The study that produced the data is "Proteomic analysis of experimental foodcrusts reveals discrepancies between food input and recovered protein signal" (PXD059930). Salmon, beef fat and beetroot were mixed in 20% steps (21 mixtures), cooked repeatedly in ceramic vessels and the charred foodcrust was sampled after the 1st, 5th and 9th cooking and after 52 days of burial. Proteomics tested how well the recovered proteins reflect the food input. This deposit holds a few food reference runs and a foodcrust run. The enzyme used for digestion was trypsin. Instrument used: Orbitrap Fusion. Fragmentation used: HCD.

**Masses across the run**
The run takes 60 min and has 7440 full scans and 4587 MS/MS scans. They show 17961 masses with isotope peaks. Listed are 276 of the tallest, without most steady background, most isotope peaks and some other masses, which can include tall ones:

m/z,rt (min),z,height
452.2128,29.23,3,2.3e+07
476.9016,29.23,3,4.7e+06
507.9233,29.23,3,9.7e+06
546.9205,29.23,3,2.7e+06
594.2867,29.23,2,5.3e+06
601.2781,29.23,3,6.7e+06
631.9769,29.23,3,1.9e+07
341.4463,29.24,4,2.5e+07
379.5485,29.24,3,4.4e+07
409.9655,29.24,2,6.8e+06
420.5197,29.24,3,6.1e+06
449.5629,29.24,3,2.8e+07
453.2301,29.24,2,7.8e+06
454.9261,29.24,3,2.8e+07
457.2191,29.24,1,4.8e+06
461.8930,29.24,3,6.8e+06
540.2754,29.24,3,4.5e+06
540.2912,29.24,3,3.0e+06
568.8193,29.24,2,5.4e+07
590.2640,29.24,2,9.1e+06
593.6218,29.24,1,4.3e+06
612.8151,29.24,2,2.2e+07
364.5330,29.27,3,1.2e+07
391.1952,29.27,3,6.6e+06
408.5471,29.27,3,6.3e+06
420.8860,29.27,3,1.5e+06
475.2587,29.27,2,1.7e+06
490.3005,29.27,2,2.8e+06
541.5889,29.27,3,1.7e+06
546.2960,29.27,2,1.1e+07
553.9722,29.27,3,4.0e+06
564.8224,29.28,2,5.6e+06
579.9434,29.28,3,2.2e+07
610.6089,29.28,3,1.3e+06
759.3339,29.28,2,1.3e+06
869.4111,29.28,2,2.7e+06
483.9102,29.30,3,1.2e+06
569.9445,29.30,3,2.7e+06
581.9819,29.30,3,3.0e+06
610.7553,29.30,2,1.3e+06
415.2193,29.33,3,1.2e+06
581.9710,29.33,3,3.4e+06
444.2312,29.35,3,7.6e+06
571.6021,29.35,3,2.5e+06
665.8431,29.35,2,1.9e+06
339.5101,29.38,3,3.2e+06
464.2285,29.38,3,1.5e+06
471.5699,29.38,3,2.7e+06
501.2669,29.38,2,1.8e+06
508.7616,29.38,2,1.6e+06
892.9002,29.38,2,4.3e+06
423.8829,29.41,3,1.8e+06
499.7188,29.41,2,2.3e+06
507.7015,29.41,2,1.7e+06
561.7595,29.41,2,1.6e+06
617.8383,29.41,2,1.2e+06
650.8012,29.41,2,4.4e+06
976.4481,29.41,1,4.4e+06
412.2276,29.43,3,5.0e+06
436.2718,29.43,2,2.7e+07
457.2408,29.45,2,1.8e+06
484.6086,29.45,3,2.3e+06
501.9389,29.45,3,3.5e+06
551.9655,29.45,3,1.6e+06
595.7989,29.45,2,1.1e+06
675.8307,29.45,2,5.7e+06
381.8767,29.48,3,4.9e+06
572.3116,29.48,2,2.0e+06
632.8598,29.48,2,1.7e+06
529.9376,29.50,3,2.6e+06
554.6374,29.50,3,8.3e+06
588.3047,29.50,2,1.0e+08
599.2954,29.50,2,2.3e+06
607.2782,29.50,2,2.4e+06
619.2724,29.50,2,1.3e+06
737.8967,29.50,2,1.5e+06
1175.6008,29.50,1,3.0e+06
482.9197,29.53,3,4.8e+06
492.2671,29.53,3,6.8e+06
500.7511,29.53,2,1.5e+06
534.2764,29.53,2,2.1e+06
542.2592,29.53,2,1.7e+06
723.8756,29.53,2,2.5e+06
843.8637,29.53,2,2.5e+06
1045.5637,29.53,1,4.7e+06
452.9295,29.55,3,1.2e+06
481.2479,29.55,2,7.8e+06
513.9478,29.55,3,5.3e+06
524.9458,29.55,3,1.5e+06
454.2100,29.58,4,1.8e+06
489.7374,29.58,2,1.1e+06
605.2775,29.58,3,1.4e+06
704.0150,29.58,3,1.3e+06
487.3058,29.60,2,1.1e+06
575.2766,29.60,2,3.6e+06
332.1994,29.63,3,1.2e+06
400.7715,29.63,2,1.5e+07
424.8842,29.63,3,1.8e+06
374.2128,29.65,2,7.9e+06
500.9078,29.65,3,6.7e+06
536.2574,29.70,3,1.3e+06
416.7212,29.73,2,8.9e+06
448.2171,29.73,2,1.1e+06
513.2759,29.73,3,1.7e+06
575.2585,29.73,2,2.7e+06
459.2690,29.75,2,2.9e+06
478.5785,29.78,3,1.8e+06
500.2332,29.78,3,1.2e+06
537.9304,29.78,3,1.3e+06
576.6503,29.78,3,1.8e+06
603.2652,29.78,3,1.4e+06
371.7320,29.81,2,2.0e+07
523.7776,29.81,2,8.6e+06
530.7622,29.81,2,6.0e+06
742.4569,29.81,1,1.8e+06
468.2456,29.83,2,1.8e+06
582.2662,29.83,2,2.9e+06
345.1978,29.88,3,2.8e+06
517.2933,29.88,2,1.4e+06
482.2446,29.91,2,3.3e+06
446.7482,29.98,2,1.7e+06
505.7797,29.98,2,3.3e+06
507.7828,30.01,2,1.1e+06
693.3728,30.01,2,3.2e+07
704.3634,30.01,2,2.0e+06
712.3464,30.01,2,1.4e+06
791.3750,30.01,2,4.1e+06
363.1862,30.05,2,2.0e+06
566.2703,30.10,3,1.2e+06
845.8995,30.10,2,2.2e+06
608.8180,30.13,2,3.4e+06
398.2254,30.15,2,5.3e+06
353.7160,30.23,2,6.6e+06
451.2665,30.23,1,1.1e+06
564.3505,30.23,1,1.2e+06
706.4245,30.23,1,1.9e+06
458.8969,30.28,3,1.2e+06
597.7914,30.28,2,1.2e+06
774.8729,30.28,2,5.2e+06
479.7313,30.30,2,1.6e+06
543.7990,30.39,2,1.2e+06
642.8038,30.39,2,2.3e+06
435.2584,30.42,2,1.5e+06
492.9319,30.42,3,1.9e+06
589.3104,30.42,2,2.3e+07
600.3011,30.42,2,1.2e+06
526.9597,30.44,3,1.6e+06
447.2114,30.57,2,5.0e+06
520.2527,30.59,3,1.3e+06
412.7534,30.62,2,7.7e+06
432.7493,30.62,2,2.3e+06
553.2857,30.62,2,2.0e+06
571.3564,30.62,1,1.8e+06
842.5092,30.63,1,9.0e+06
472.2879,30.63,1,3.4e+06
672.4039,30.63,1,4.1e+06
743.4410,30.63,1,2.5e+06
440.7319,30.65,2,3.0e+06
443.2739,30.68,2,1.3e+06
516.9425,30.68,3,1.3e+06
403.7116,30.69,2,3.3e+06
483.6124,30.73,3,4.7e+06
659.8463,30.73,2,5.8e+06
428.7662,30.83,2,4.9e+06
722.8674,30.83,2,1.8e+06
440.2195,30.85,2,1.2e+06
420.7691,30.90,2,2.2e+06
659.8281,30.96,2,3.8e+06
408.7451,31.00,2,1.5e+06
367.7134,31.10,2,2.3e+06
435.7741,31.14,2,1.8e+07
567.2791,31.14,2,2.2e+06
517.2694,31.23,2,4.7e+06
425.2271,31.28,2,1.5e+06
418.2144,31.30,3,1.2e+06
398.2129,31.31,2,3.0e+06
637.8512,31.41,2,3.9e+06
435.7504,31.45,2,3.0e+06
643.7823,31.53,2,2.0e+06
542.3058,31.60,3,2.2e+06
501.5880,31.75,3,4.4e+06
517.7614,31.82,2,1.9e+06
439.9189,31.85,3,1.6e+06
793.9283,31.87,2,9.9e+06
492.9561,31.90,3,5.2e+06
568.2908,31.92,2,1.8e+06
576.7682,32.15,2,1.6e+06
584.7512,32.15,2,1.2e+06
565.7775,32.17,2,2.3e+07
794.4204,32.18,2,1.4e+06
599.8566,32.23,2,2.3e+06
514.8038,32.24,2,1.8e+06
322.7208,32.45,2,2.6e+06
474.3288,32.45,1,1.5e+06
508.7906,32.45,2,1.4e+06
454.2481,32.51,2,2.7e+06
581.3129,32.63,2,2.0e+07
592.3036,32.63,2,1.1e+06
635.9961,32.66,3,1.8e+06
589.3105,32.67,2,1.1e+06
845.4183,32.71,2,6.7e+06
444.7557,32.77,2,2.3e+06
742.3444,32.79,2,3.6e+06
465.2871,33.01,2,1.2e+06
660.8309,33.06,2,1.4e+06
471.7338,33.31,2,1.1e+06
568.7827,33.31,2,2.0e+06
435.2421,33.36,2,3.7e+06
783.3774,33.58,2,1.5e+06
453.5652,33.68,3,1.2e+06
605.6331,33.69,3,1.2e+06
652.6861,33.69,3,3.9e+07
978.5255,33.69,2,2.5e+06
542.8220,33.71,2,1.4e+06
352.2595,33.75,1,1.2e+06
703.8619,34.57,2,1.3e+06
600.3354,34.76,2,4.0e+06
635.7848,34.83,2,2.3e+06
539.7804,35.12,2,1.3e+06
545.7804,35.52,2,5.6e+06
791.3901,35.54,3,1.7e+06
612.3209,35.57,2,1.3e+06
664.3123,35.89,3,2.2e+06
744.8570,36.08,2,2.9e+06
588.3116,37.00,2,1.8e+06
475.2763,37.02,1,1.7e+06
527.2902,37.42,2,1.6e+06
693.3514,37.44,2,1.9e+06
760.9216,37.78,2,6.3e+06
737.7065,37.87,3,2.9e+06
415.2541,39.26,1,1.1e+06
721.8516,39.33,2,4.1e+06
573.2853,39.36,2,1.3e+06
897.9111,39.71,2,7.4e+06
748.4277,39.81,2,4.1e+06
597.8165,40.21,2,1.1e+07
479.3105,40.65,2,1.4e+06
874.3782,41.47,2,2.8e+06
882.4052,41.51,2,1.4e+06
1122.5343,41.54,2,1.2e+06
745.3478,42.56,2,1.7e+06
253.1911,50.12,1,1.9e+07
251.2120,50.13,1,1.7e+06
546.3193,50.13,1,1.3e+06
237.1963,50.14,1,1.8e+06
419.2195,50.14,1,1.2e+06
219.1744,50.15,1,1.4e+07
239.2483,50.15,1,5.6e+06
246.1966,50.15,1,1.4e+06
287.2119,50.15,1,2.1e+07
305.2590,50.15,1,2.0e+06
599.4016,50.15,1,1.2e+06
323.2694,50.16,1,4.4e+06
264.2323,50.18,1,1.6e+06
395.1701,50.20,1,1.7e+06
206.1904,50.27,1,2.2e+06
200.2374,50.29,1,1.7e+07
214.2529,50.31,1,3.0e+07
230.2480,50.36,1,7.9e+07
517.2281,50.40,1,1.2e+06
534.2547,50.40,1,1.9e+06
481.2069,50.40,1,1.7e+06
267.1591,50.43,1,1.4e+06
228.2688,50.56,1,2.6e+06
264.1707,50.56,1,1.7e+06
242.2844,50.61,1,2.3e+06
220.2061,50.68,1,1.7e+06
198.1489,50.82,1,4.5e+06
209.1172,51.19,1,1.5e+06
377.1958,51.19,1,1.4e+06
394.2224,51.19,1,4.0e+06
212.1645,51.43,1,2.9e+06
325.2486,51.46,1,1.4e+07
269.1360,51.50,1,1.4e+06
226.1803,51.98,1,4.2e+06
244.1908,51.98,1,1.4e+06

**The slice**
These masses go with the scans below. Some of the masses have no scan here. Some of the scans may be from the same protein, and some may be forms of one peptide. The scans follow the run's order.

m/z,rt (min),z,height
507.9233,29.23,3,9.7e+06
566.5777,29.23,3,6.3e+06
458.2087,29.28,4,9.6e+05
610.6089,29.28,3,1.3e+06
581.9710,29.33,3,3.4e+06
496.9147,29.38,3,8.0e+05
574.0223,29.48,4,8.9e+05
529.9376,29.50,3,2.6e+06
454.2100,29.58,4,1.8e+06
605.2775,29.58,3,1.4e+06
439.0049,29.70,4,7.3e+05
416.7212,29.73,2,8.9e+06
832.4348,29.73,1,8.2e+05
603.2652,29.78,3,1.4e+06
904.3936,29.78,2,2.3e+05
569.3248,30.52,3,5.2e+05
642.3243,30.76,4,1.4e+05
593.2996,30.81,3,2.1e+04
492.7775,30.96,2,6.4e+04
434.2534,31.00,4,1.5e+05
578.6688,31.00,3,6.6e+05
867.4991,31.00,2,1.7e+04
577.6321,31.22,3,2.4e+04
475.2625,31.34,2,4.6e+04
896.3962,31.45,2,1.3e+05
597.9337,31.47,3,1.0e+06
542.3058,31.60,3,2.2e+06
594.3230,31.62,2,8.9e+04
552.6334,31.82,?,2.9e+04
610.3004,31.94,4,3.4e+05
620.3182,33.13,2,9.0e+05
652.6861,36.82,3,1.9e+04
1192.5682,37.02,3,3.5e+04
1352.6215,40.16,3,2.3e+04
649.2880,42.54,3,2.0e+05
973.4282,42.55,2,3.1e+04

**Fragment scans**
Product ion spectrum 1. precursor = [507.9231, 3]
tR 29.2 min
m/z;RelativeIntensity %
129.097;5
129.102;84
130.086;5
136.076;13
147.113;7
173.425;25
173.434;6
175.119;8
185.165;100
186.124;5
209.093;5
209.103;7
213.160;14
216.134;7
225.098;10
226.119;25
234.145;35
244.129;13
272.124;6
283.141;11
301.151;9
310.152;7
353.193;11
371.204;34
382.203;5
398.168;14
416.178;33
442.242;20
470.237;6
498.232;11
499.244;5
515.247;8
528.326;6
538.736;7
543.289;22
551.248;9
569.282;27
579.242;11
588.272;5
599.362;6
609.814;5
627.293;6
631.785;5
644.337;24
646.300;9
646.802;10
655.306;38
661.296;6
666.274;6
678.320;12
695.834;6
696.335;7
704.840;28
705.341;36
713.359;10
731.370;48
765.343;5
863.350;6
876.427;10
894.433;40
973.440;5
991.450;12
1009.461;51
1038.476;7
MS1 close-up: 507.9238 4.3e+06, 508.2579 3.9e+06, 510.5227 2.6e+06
Candidates, best first:
- IVGDKDYSTTAHSK (secure)
Identified fragments:
y1-H2O 129.102
y1-NH3 130.086
Y immonium 136.076
y1 147.113
a2 185.165
AH internal 209.103
b2 213.160
y2-H2O 216.134
HS internal 225.098
y2 234.145
DK internal 244.129
VGD internal 272.124
GDK internal 301.151
TAH internal 310.152
y3-H2O 353.193
y3 371.204
GDKD internal 416.178
y4 442.242
y5 543.289
y10++ 569.282
y6 644.337
y12-H2O++ 646.300
y12-H2O++ isotope 646.802
y12++ 655.306
y13-H2O++ 695.834
y13-H2O++ isotope 696.335
y13++ 704.840
y13++ isotope 705.341
y7-H2O 713.359
y7 731.370
y8-H2O 876.427
y8 894.433
y9-H2O 991.450
y9 1009.461

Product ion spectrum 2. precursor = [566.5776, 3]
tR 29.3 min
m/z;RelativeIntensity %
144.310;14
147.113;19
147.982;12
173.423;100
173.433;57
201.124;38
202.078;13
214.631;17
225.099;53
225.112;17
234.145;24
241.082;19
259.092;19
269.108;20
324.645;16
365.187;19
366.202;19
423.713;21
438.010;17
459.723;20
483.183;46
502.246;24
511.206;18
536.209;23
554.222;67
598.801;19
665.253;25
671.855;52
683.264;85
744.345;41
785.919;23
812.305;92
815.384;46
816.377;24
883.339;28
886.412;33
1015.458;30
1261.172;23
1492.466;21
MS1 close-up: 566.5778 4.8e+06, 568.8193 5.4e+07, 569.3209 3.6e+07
Candidates, best first:
- HSEEAEEAANQHMSK (secure)
Identified fragments:
y1 147.113
b2 225.099
y2 234.145
EE-H2O internal 241.082
EE internal 259.092
HM internal 269.108
y3 365.187
b4 483.183
y4 502.246
NQHM internal 511.206
b5-H2O 536.209
b5 554.222
b6-H2O 665.253
b6 683.264
y6 744.345
b7 812.305
y7 815.384
b8 883.339
y8 886.412
y9 1015.458

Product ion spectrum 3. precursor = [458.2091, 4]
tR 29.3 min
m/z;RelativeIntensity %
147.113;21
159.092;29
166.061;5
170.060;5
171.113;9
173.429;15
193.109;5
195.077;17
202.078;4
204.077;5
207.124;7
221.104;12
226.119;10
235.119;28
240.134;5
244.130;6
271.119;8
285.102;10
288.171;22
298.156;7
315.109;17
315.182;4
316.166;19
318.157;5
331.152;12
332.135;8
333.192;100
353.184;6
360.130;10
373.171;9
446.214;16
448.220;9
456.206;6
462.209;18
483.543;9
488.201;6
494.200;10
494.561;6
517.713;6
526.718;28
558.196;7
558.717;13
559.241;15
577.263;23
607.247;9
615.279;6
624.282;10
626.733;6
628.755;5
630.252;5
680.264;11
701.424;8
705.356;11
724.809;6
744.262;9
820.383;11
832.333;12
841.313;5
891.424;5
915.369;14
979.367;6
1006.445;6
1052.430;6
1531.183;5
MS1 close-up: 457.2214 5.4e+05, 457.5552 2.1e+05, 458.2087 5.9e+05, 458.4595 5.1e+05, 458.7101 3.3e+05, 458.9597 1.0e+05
Candidates, best first:
- GLNPHM[Oxidation]GTDADKEDWK (secure)
Identified fragments:
y1 147.113
W immonium 159.092
b2 171.113
y2-H2O 315.182
y2-NH3 316.166
y2 333.192
y5++ 353.184
DKE internal 373.171
y7++ 446.214
y3 448.220
y12+++ 483.543
DKED internal 488.201
y4 577.263
y5 705.356
y12++ 724.809
y6 820.383
y7 891.424
y8 1006.445

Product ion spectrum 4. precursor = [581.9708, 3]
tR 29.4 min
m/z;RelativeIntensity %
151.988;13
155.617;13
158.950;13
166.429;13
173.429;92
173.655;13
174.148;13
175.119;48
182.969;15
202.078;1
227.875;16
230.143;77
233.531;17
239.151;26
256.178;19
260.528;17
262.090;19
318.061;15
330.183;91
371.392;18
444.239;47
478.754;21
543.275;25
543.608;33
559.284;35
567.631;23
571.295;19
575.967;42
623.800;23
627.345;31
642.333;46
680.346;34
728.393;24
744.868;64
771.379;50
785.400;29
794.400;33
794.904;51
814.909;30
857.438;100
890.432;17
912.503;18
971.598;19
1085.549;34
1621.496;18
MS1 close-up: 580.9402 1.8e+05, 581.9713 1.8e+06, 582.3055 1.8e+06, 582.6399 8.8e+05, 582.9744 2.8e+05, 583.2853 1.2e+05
Candidates, best first:
- VRELETEVEAEQRR (secure)
Identified fragments:
y1 175.119
y3++ 230.143
b2-NH3 239.151
b2 256.178
y5++ 330.183
y7++ 444.239
b8++ 478.754
b9++ 543.275
y9++ 559.284
y4-NH3 571.295
precursor-H2O+++ 575.967
y10++ 623.800
b5 627.345
y5-NH3 642.333
y11++ 680.346
b6 728.393
y12++ 744.868
y6-NH3 771.379
b13++ 785.400
b7 857.438
b9 1085.549

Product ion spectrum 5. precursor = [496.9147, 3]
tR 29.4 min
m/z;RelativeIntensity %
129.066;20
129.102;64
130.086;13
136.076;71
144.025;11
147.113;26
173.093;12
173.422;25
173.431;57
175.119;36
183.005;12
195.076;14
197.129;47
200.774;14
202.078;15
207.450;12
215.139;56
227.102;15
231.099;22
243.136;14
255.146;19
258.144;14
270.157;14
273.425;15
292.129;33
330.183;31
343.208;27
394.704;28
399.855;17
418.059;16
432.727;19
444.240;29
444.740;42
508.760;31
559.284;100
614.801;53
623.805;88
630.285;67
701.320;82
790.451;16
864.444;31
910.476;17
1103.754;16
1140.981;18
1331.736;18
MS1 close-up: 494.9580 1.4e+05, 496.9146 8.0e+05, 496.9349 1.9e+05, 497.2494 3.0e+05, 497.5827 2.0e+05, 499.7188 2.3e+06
Against scan 4, the neutral mass is about 255.17 Da lighter. Shared peaks include that scan's y1, y5++, y7++, y9++ and y10++.
Candidates, best first:
- ELETEVEAEQRR (secure)
Identified fragments:
y1 175.119
a2 215.139
b2 243.136
y5++ 330.183
y6++ 394.704
y7++ 444.240
y8++ 508.760
y9++ 559.284
y10-H2O++ 614.801
y10++ 623.805

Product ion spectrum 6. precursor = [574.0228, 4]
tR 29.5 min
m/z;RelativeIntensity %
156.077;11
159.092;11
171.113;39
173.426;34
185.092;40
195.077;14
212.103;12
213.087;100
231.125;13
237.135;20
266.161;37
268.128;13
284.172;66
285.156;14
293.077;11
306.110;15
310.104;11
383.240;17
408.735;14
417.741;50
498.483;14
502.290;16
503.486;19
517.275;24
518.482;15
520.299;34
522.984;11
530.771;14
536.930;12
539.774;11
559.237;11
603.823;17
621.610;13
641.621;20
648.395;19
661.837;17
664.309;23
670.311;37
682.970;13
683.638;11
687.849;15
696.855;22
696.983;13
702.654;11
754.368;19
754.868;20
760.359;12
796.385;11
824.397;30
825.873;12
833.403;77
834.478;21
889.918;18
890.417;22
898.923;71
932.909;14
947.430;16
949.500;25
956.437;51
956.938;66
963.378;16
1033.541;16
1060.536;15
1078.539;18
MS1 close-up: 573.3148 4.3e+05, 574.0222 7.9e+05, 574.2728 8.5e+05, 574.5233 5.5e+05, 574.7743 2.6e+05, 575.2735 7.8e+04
Candidates, best first:
- GLNPDMGTDADKEDWKHVHK (secure)
Identified fragments:
W immonium 159.092
b2 171.113
PD-CO internal 185.092
NP internal 212.103
PD internal 213.087
HV internal 237.135
y2-H2O 266.161
b3-NH3 268.128
y2 284.172
b3 285.156
y3 383.240
y6++ 417.741
y4-H2O 502.290
y4 520.299
y8-H2O++ 530.771
y13+++ 536.930
y8++ 539.774
y9++ 603.823
y5 648.395
y17+++ 670.311
y11-H2O++ 687.849
y11++ 696.855
y12++ 754.368
y12++ isotope 754.868
y13-NH3++ 796.385
y14-H2O++ 824.397
y14++ 833.403
y6 834.478
y15-H2O++ 889.918
y15-NH3++ 890.417
y15++ 898.923
y16-H2O++ 947.430
y7 949.500
y16++ 956.437
y16++ isotope 956.938
y8-H2O 1060.536
y8 1078.539

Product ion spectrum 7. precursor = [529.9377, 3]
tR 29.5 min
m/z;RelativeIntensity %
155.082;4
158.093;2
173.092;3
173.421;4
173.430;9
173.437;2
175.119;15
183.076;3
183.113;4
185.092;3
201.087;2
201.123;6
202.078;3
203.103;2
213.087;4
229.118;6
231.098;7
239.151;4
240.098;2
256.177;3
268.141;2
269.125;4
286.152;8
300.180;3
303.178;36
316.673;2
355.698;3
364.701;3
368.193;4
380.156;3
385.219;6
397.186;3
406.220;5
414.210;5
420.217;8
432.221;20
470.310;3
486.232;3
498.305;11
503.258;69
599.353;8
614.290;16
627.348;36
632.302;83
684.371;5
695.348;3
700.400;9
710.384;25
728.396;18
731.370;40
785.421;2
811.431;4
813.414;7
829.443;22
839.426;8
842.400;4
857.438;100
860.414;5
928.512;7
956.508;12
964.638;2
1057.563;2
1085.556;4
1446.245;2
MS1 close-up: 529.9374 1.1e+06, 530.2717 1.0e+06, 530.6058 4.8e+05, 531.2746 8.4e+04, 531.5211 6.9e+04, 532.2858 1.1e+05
Relative to scan 4, this peptide measures about 156.10 Da lighter. Shared peaks include scan 4's b2, b5, b6, b7, b9 and y1.
Candidates, best first:
- VRELETEVEAEQR (secure)
Identified fragments:
y1-NH3 158.093
EA-CO internal 173.092
y1 175.119
EA-H2O internal 183.076
EA internal 201.087
EV-CO internal 201.123
ET-CO internal 203.103
ET-H2O internal 213.087
EV internal 229.118
ET internal 231.098
b2-NH3 239.151
b2 256.177
y2-NH3 286.152
y2 303.178
b6-H2O++ 355.698
b6++ 364.701
b3-NH3 368.193
b3 385.219
y3-H2O 414.210
b7-H2O++ 420.217
y3 432.221
a4 470.310
y4-NH3 486.232
b4 498.305
y4 503.258
a5 599.353
y5-H2O 614.290
b5 627.348
y5 632.302
a6 700.400
b6-H2O 710.384
b6 728.396
y6 731.370
a7 829.443
b7-H2O 839.426
y7-H2O 842.400
b7 857.438
y7 860.414
a8 928.512
b8 956.508
b9 1085.556

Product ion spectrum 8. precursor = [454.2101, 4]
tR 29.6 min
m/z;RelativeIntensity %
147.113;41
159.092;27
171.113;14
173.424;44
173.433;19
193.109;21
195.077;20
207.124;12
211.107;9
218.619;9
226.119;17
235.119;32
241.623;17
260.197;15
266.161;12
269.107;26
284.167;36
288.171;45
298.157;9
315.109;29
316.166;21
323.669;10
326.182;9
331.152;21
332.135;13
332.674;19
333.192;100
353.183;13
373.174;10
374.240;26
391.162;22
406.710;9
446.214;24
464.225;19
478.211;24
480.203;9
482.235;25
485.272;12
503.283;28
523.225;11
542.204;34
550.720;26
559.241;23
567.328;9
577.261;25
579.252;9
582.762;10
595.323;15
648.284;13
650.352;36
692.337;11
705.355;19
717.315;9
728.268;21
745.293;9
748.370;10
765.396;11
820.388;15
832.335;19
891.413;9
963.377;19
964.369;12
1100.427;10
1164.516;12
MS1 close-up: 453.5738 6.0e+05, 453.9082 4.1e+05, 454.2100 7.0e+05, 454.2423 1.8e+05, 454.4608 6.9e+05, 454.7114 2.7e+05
Relative to scan 3, this peptide measures about 16.00 Da lighter. Recurring here: that scan's y1, y2, y4, y5, y5++, y6, y7 and y7++. Moved by the same mass, divided by the ion's charge: scan 3's y12+++ to 478.211.
Candidates, best first:
- GLNPHMGTDADKEDWK (secure)
Identified fragments:
y1 147.113
W immonium 159.092
b2 171.113
y2-NH3 316.166
y2 333.192
y5++ 353.183
DKE internal 373.174
y7++ 446.214
y12+++ 478.211
NPHM internal 480.203
y4 577.261
y10++ 582.762
y11++ 648.284
y5 705.355
y6 820.388
y7 891.413
y10 1164.516

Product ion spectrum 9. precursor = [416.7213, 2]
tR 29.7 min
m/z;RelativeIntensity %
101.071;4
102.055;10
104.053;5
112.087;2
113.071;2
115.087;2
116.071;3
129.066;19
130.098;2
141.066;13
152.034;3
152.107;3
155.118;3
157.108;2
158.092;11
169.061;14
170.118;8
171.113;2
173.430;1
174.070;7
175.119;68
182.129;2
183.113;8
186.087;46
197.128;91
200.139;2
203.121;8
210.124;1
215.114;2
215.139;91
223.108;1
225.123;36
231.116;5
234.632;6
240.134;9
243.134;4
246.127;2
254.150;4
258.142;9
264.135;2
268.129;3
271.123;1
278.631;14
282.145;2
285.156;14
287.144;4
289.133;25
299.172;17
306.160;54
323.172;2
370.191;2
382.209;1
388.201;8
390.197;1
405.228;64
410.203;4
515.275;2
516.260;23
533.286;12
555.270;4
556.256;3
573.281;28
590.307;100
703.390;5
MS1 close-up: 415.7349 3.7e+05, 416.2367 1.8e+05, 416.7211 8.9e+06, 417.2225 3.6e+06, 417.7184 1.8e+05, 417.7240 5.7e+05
Candidates, best first:
- ELGQVMR (secure)
Identified fragments:
Q immonium 101.071
a1 102.055
M immonium 104.053
R-NH3 immonium 112.087
y1-H2O 157.108
y1-NH3 158.092
LG internal 171.113
y1 175.119
GQ internal 186.087
VM-CO internal 203.121
a2 215.139
b2-H2O 225.123
VM internal 231.116
b2 243.134
b3-H2O 282.145
GQV internal 285.156
y5-NH3++ 287.144
y2-NH3 289.133
LGQ internal 299.172
y2 306.160
y3-NH3 388.201
y3 405.228
b4-H2O 410.203
y4-H2O 515.275
y4-NH3 516.260
y4 533.286
y5-NH3 573.281
y5 590.307
y6 703.390

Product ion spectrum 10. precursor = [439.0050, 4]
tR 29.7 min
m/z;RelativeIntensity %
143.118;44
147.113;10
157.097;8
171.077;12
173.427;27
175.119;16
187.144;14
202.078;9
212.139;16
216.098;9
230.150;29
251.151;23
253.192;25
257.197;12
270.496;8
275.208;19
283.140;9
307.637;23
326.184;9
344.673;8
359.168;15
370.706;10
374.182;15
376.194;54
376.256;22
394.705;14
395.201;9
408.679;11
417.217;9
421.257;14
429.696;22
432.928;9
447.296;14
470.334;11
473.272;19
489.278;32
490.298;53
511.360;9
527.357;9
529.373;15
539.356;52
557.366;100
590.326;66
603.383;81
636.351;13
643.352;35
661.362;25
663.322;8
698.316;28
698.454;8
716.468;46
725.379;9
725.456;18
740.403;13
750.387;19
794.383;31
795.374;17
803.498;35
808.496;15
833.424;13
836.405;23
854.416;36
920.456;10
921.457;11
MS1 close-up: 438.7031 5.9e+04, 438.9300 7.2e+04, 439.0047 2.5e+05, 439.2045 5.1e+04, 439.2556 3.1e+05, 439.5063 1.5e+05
Candidates, best first:
- VGLLHSQNTSLLNTKK (uncertain)
- VGLLHSQNTSLINTKK (uncertain)
These differ only by I and L, which have the same mass.
Identified fragments, taking the likeliest candidate:
y1 147.113
b2 157.097
y2-H2O 257.197
y2 275.208
y3 376.256
GLLH internal 421.257
y4-NH3 473.272
y4 490.298
y5 603.383
y6-H2O 698.454
y6 716.468
y7 803.498

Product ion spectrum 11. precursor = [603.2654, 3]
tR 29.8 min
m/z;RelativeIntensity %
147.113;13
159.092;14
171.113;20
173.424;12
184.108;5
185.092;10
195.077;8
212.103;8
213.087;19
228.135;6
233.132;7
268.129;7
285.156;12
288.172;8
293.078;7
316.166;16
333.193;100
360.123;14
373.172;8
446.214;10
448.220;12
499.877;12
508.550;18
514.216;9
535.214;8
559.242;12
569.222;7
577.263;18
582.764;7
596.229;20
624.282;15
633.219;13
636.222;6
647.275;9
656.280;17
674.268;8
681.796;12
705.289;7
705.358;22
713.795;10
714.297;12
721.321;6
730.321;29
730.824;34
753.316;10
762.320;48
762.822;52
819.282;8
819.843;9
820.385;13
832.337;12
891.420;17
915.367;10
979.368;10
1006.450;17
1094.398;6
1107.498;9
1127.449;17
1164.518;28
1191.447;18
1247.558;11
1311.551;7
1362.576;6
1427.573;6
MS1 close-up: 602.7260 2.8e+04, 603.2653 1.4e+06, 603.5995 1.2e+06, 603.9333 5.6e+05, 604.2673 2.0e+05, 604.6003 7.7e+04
Compared with scan 6, this peptide measures about 485.29 Da lighter. Recurring here: scan 6's b2 and b3. Moved by the same mass, divided by the ion's charge: that scan's y15++ to 656.280 (y11++ here), y16++ to 713.795 (y12++ here), y17+++ to 508.550 (y13+++ here).
Candidates, best first:
- GLNPDM[Oxidation]GTDADKEDWK (secure)
Identified fragments:
y1 147.113
W immonium 159.092
b2 171.113
NP-CO internal 184.108
PD-CO internal 185.092
NP internal 212.103
PD internal 213.087
LN internal 228.135
b3-NH3 268.129
b3 285.156
y2-NH3 316.166
y2 333.193
PDM[Oxidation] internal 360.123
DKE internal 373.172
y7++ 446.214
y3 448.220
y13+++ 508.550
y4 577.263
y10++ 582.764
y11-CH4SO++ 624.282
PDM[Oxidation]GTD internal 633.219
y11-H2O++ 647.275
y11++ 656.280
y12-CH4SO++ 681.796
y5 705.358
y12++ 713.795
y12++ isotope 714.297
y13-CH4SO++ 730.321
y13-CH4SO++ isotope 730.824
y13-H2O++ 753.316
y13++ 762.320
y13++ isotope 762.822
y6 820.385
y7 891.420
y8 1006.450
y9 1107.498
y10 1164.518
y11-CH4SO 1247.558
y11 1311.551
y12-CH4SO 1362.576

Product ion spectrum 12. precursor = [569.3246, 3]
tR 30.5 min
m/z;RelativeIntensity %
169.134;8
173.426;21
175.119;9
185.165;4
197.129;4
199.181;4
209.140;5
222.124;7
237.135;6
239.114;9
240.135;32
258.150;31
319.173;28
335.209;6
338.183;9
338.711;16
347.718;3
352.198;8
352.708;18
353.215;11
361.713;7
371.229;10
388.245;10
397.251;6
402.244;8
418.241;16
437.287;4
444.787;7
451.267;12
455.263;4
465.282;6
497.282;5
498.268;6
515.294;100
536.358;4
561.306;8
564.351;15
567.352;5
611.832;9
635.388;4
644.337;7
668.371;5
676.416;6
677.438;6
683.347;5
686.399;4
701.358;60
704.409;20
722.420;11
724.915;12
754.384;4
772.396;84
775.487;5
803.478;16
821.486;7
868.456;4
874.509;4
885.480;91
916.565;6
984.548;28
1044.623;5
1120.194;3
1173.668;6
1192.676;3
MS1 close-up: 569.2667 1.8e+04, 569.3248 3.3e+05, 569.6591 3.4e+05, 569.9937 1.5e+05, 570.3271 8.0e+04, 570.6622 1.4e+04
Candidates, best first:
- EKLITHVLAGEPVGSR (secure)
Identified fragments:
PV-CO internal 169.134
y1 175.119
PV internal 197.129
HV-CO internal 209.140
HV internal 237.135
TH internal 239.114
b2-H2O 240.135
y5++ 258.150
y3 319.173
THV internal 338.183
ITH internal 352.198
b6-H2O++ 352.708
b3-H2O 353.215
b6++ 361.713
b3 371.229
b7-H2O++ 402.244
y4 418.241
ITHV internal 451.267
LITH internal 465.282
y5-H2O 497.282
y5-NH3 498.268
y5 515.294
y11++ 561.306
b5-H2O 567.352
y12++ 611.832
y6 644.337
y13++ 668.371
y7-H2O 683.347
y7 701.358
b6-H2O 704.409
b6 722.420
y14++ 724.915
y8-H2O 754.384
y8 772.396
b7-H2O 803.478
b7 821.486
y9-NH3 868.456
y9 885.480
b8-H2O 916.565
y10 984.548
b10-H2O 1044.623
b11-H2O 1173.668

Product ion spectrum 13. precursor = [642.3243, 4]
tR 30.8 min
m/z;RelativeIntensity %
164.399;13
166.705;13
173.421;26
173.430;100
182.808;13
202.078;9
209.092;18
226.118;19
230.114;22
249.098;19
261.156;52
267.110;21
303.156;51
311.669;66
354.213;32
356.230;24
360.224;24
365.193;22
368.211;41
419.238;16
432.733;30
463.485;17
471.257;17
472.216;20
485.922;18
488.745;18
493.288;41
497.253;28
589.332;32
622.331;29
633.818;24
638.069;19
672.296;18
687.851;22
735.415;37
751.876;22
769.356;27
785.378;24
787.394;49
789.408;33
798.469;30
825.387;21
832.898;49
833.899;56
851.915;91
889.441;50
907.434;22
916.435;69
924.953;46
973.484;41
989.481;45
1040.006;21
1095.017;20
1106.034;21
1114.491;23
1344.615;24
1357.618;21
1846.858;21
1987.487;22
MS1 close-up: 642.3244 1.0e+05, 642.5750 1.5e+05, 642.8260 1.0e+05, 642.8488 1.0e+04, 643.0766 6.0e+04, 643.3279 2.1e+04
Candidates, best first:
- KVQHELEEAEERADIAETQVNK (secure)
Identified fragments:
TQ internal 230.114
HE-H2O internal 249.098
y2 261.156
HE internal 267.110
b5-NH3++ 303.156
b5++ 311.669
b3 356.230
y3 360.224
VQH internal 365.193
b6++ 368.211
b7++ 432.733
y4-NH3 471.257
ERAD internal 472.216
b8-NH3++ 488.745
b4 493.288
b8++ 497.253
y5 589.332
b5 622.331
precursor-NH3++++ 638.069
b6 735.415
y13++ 751.876
y14++ 787.394
y7 789.408
b14++ 832.898
y15++ 851.915
b15++ 889.441
y16-H2O++ 907.434
y16++ 916.435
b16++ 924.953
b17++ 989.481
b18++ 1040.006
b19-H2O++ 1095.017
y19++ 1106.034

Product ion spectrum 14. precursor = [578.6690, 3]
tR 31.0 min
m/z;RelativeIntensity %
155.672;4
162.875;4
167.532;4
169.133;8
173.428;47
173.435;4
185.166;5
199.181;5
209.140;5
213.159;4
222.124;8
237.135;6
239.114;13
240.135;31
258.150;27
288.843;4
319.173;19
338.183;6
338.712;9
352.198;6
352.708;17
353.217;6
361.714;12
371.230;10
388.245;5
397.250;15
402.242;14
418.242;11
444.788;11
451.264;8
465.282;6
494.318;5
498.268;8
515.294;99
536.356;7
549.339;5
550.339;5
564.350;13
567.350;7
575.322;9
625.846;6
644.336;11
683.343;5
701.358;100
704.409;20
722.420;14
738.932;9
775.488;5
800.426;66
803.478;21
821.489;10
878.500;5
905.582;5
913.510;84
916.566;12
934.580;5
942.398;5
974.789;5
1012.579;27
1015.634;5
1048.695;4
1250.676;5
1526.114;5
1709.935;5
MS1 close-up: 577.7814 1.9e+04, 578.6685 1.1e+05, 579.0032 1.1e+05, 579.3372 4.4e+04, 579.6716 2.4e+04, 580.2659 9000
Candidates, best first:
- EKLITHVLVGEPVGSR (secure)
Identified fragments:
VL-CO internal 185.166
HV-CO internal 209.140
VL internal 213.159
HV internal 237.135
TH internal 239.114
b2-H2O 240.135
y5++ 258.150
y3 319.173
THV internal 338.183
ITH internal 352.198
b6-H2O++ 352.708
b3-H2O 353.217
b6++ 361.714
b3 371.230
b7-H2O++ 402.242
y4 418.242
ITHV internal 451.264
LITH internal 465.282
y5-NH3 498.268
y5 515.294
b5-H2O 567.350
y11++ 575.322
y12++ 625.846
y6 644.336
y7-H2O 683.343
y7 701.358
b6-H2O 704.409
b6 722.420
y14++ 738.932
y8 800.426
b7-H2O 803.478
b7 821.489
y9 913.510
b8-H2O 916.566
b8 934.580
y10 1012.579
b9-H2O 1015.634
y12 1250.676

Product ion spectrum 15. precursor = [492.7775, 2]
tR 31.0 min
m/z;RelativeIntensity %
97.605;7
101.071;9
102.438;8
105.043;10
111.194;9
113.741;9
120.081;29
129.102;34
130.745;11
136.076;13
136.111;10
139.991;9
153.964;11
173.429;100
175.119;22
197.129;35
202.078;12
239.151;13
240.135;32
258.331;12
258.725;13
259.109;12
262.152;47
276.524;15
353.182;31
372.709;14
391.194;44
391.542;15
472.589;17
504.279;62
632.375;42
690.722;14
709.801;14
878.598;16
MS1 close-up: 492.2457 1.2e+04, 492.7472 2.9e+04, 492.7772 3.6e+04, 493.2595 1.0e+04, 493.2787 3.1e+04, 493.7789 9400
Candidates, best first:
- [Gln->pyro-Glu]-QLQKLESR (uncertain)
- [Gln->pyro-Glu]-QIQKLESR (uncertain)
These differ only by I and L, which have the same mass.
Identified fragments, taking the likeliest candidate:
Q immonium 101.071
y1 175.119
a2 197.129
y2 262.152
b3 353.182
y3 391.194
y4 504.279
y5 632.375

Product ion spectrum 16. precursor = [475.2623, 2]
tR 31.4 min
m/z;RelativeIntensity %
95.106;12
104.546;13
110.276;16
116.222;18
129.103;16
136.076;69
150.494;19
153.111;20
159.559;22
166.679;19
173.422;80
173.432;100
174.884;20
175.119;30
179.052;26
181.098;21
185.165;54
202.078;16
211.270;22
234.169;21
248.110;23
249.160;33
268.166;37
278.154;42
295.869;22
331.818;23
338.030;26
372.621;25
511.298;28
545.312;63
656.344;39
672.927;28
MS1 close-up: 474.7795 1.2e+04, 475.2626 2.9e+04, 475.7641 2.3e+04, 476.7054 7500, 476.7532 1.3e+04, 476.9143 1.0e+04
Candidates, best first: not identified

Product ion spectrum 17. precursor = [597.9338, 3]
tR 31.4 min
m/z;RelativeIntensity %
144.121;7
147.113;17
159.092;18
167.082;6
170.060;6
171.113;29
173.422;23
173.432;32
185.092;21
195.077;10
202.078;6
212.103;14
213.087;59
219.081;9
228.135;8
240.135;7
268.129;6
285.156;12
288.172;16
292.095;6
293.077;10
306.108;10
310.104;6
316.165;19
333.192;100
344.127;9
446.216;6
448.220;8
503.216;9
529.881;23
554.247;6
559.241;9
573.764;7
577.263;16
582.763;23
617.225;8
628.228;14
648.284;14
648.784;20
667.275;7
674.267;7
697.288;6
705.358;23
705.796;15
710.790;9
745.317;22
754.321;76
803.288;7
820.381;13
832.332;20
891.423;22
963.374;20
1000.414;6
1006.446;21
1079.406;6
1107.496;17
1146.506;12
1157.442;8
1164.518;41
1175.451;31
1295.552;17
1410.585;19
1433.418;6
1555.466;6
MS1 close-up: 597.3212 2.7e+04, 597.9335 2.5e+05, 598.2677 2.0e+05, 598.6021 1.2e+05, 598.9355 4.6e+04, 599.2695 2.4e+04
Relative to scan 11, this peptide measures about 15.99 Da lighter. Recurring here: scan 11's y5, y6, y7, y7++, y8, y9, y10 and y10++. Moved by the same mass, divided by the ion's charge: scan 11's y11 to 1295.552, y11++ to 648.284, y12++ to 705.796, y13++ to 754.321, y13+++ to 503.216.
Candidates, best first:
- GLNPDMGTDADKEDWK (secure)
Identified fragments:
y1 147.113
W immonium 159.092
b2 171.113
PD-CO internal 185.092
NP internal 212.103
PD internal 213.087
LN internal 228.135
b3-NH3 268.129
b3 285.156
y2-NH3 316.165
y2 333.192
PDM internal 344.127
y7++ 446.216
y3 448.220
y13+++ 503.216
y9++ 554.247
y4 577.263
y10++ 582.763
PDMGTD internal 617.225
y11++ 648.284
y11++ isotope 648.784
y12-NH3++ 697.288
y5 705.358
y12++ 705.796
y13-H2O++ 745.317
y13++ 754.321
y6 820.381
y7 891.423
y8 1006.446
y9 1107.496
y10-H2O 1146.506
y10 1164.518
y11 1295.552
y12 1410.585

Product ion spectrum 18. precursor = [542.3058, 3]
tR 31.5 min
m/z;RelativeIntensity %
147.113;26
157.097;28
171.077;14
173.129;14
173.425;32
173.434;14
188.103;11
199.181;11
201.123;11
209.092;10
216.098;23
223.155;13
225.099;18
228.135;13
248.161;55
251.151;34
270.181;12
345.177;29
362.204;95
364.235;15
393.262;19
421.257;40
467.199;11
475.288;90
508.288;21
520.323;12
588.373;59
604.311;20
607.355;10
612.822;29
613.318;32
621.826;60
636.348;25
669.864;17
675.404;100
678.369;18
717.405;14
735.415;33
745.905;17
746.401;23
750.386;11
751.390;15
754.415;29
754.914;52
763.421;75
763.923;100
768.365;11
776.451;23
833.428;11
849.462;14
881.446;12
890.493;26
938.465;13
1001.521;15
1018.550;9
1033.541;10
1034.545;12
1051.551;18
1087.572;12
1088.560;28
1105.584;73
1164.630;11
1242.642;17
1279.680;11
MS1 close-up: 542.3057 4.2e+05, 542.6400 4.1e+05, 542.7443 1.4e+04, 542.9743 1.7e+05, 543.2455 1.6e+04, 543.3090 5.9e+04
Candidates, best first:
- VGLLHSQNTSLLNTK (uncertain)
- VGLLHSQNTSLINTK (uncertain)
These differ only by I and L, which have the same mass.
Identified fragments, taking the likeliest candidate:
y1 147.113
b2 157.097
SL-CO internal 173.129
SQ-CO internal 188.103
SL internal 201.123
SQ internal 216.098
LH-CO internal 223.155
HS internal 225.099
LN internal 228.135
y2 248.161
LH internal 251.151
b3 270.181
y3-NH3 345.177
y3 362.204
LLH internal 364.235
GLLH internal 421.257
HSQN internal 467.199
y4 475.288
b5 520.323
y5 588.373
b6 607.355
y11-H2O++ 612.822
y11-NH3++ 613.318
y11++ 621.826
y6 675.404
y12++ 678.369
b7-H2O 717.405
b7 735.415
y14-H2O++ 754.415
y14-NH3++ 754.914
y14++ 763.421
y14++ isotope 763.923
y7 776.451
b8 849.462
y8 890.493
y9-NH3 1001.521
y9 1018.550
y10-H2O 1087.572
y10-NH3 1088.560
y10 1105.584
y11 1242.642

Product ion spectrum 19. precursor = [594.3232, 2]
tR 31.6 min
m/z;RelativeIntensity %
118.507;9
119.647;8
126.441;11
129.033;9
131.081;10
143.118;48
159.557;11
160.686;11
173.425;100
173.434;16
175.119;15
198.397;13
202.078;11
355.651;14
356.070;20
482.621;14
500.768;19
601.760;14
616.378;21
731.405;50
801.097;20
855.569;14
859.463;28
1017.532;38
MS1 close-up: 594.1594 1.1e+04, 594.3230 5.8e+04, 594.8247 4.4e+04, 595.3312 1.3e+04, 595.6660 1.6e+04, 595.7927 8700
Candidates, best first:
- GLGTQDNTLIR (secure)
Identified fragments:
a2 143.118
y1 175.119
y5 616.378
y6 731.405
y7 859.463
y9 1017.532

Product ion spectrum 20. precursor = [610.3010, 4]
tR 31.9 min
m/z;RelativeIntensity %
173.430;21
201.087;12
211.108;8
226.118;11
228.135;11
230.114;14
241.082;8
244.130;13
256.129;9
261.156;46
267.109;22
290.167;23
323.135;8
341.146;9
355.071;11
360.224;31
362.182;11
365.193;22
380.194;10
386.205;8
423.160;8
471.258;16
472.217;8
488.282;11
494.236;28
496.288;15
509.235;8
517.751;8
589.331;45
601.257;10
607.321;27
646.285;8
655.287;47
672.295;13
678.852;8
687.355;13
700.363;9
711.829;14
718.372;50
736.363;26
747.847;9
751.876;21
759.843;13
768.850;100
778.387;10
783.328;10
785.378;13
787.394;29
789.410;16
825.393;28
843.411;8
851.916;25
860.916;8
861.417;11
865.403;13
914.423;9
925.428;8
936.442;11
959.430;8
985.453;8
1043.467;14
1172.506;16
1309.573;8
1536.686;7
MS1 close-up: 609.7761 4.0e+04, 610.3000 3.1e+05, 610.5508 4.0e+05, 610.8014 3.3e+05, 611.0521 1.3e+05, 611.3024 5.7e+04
Against scan 13, this peptide measures about 128.09 Da lighter. Recurring here: scan 13's y2, y3, y5, y7, y13++, y14++ and y15++. Moved by the same mass, divided by the ion's charge: that scan's b3 to 228.135 (b2 here), b4 to 365.193 (b3 here), b5 to 494.236 (b4 here), b6 to 607.321 (b5 here), b14++ to 768.850 (b13++ here).
Candidates, best first:
- VQHELEEAEERADIAETQVNK (secure)
Identified fragments:
EA internal 201.087
b2-NH3 211.108
b2 228.135
TQ internal 230.114
y2-NH3 244.130
y2 261.156
HE internal 267.109
y3 360.224
HEL-H2O internal 362.182
b3 365.193
HEL internal 380.194
y7-H2O++ 386.205
y4-NH3 471.258
ERAD internal 472.217
y4 488.282
b4 494.236
HELE internal 509.235
y5 589.331
b5 607.321
y12++ 687.355
y6-H2O 700.363
y6 718.372
b6 736.363
y13++ 751.876
b13-H2O++ 759.843
b13++ 768.850
y14-H2O++ 778.387
y14++ 787.394
y7 789.410
b14++ 825.393
y15-NH3++ 843.411
y15++ 851.916
b15++ 860.916
b15++ isotope 861.417
b7 865.403
b16++ 925.428
b8 936.442
b13 1536.686

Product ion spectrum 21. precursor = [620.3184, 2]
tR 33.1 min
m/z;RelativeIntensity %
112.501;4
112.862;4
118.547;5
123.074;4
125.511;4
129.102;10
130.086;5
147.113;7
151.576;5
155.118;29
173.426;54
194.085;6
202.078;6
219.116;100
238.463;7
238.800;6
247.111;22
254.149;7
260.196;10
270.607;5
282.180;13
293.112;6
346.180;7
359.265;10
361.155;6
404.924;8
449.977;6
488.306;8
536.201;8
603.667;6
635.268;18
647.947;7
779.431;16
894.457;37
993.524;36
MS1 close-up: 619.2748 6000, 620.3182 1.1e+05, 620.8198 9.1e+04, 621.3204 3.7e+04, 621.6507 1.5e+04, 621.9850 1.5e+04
Candidates, best first:
- M[Oxidation]VVDGAYEVIK (secure)
Identified fragments:
y1-H2O 129.102
y1-NH3 130.086
y1 147.113
a2 219.116
b2 247.111
y2 260.196
b3-CH4SO 282.180
YE internal 293.112
b3 346.180
y3 359.265
y4 488.306
y7 779.431
y8 894.457
y9 993.524

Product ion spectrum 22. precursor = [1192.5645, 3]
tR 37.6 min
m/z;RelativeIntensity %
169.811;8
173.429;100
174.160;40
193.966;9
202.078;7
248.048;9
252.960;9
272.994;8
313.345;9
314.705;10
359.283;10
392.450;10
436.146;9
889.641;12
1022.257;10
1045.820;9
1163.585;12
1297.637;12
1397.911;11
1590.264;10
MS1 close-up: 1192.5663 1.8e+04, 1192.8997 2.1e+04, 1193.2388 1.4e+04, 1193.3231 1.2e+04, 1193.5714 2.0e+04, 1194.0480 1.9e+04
Candidates, best first: unidentified

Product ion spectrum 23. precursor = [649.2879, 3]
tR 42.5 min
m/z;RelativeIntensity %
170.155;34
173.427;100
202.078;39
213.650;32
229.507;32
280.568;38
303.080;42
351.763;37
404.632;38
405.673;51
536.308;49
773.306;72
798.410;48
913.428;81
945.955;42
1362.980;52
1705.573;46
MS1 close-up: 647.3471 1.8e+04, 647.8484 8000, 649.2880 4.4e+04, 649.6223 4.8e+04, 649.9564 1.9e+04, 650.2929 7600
Candidates, best first:
- DGDKNADGM[Oxidation]LDFDEFLK (probable)
Identified fragments:
y4 536.308
b8 773.306
y6 798.410
y7 913.428

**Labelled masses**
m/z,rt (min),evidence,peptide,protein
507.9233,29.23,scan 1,IVGDKDYSTTAHSK,L-lactate dehydrogenase (A0A1S3MJX7)
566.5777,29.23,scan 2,HSEEAEEAANQHMSK,"Myosin heavy chain, fast skeletal muscle (A0ABM3CJA1)"
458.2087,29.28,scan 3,GLNPHM[Oxidation]GTDADKEDWK,a variant or close relative of L-lactate dehydrogenase (A0A1S3MJX7)
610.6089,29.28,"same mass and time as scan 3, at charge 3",GLNPHM[Oxidation]GTDADKEDWK,a variant or close relative of L-lactate dehydrogenase (A0A1S3MJX7)
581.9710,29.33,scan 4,VRELETEVEAEQRR,"Myosin heavy chain, fast skeletal muscle (A0ABM3CJA1)"
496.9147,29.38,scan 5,ELETEVEAEQRR,"Myosin heavy chain, fast skeletal muscle (A0ABM3CJA1)"
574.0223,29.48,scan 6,GLNPDMGTDADKEDWKHVHK,L-lactate dehydrogenase (A0A1S3MJX7)
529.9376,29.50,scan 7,VRELETEVEAEQR,"Myosin heavy chain, fast skeletal muscle (A0ABM3CJA1)"
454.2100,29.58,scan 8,GLNPHMGTDADKEDWK,a variant or close relative of L-lactate dehydrogenase (A0A1S3MJX7)
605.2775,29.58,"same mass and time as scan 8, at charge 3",GLNPHMGTDADKEDWK,a variant or close relative of L-lactate dehydrogenase (A0A1S3MJX7)
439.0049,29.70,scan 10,VGLLHSQNTSLLNTKK (I or L uncertain),"Myosin heavy chain, fast skeletal muscle (A0ABM3CJA1)"
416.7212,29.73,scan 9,ELGQVMR,TNNC2
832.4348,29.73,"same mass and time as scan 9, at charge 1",ELGQVMR,TNNC2
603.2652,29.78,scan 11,GLNPDM[Oxidation]GTDADKEDWK,L-lactate dehydrogenase (A0A1S3MJX7)
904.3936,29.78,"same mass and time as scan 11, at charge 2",GLNPDM[Oxidation]GTDADKEDWK,L-lactate dehydrogenase (A0A1S3MJX7)
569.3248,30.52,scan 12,EKLITHVLAGEPVGSR,L-lactate dehydrogenase (A0A1S3MJX7)
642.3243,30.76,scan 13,KVQHELEEAEERADIAETQVNK,"Myosin heavy chain, fast skeletal muscle (A0ABM3CJA1)"
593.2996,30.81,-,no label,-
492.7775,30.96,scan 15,[Gln->pyro-Glu]-QLQKLESR (I or L uncertain),"Myosin heavy chain, fast skeletal muscle (A0ABM3CJA1)"
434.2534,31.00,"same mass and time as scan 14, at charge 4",EKLITHVLVGEPVGSR,a variant or close relative of L-lactate dehydrogenase (A0A1S3MJX7)
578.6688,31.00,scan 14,EKLITHVLVGEPVGSR,a variant or close relative of L-lactate dehydrogenase (A0A1S3MJX7)
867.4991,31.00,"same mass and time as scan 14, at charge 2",EKLITHVLVGEPVGSR,a variant or close relative of L-lactate dehydrogenase (A0A1S3MJX7)
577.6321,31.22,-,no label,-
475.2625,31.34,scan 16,no label,-
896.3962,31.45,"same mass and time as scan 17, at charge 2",GLNPDMGTDADKEDWK,L-lactate dehydrogenase (A0A1S3MJX7)
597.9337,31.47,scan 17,GLNPDMGTDADKEDWK,L-lactate dehydrogenase (A0A1S3MJX7)
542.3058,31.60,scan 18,VGLLHSQNTSLLNTK (I or L uncertain),"Myosin heavy chain, fast skeletal muscle (A0ABM3CJA1)"
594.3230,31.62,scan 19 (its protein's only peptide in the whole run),GLGTQDNTLIR,anxa6 (rests on one peptide)
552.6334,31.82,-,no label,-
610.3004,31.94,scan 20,VQHELEEAEERADIAETQVNK,"Myosin heavy chain, fast skeletal muscle (A0ABM3CJA1)"
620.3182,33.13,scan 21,M[Oxidation]VVDGAYEVIK,L-lactate dehydrogenase (A0A1S3MJX7)
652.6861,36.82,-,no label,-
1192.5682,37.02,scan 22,no label,-
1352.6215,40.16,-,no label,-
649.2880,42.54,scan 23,DGDKNADGM[Oxidation]LDFDEFLK,TNNC2
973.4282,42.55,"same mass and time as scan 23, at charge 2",DGDKNADGM[Oxidation]LDFDEFLK,TNNC2

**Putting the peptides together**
- Scans 1, 3, 6, 8, 11, 12, 14, 17 and 21: 7 peptides of L-lactate dehydrogenase (LOC106573043, A0A1S3MJX7, Salmo salar) or of its close relatives.
- Scans 2, 4, 5, 7, 10, 13, 15, 18 and 20: 9 peptides of Myosin heavy chain, fast skeletal muscle (LOC106591213, A0ABM3CJA1, Salmo salar). These scans cover residues 1715-1730, 1813-1834, 1883-1897 and 1900-1921 of its 1937 residues.
- Scans 9 and 23: 2 peptides of Troponin C, skeletal muscle (TNNC2, B9EP57, Salmo salar). These scans cover residues 39-45 and 138-154 of its 160 residues.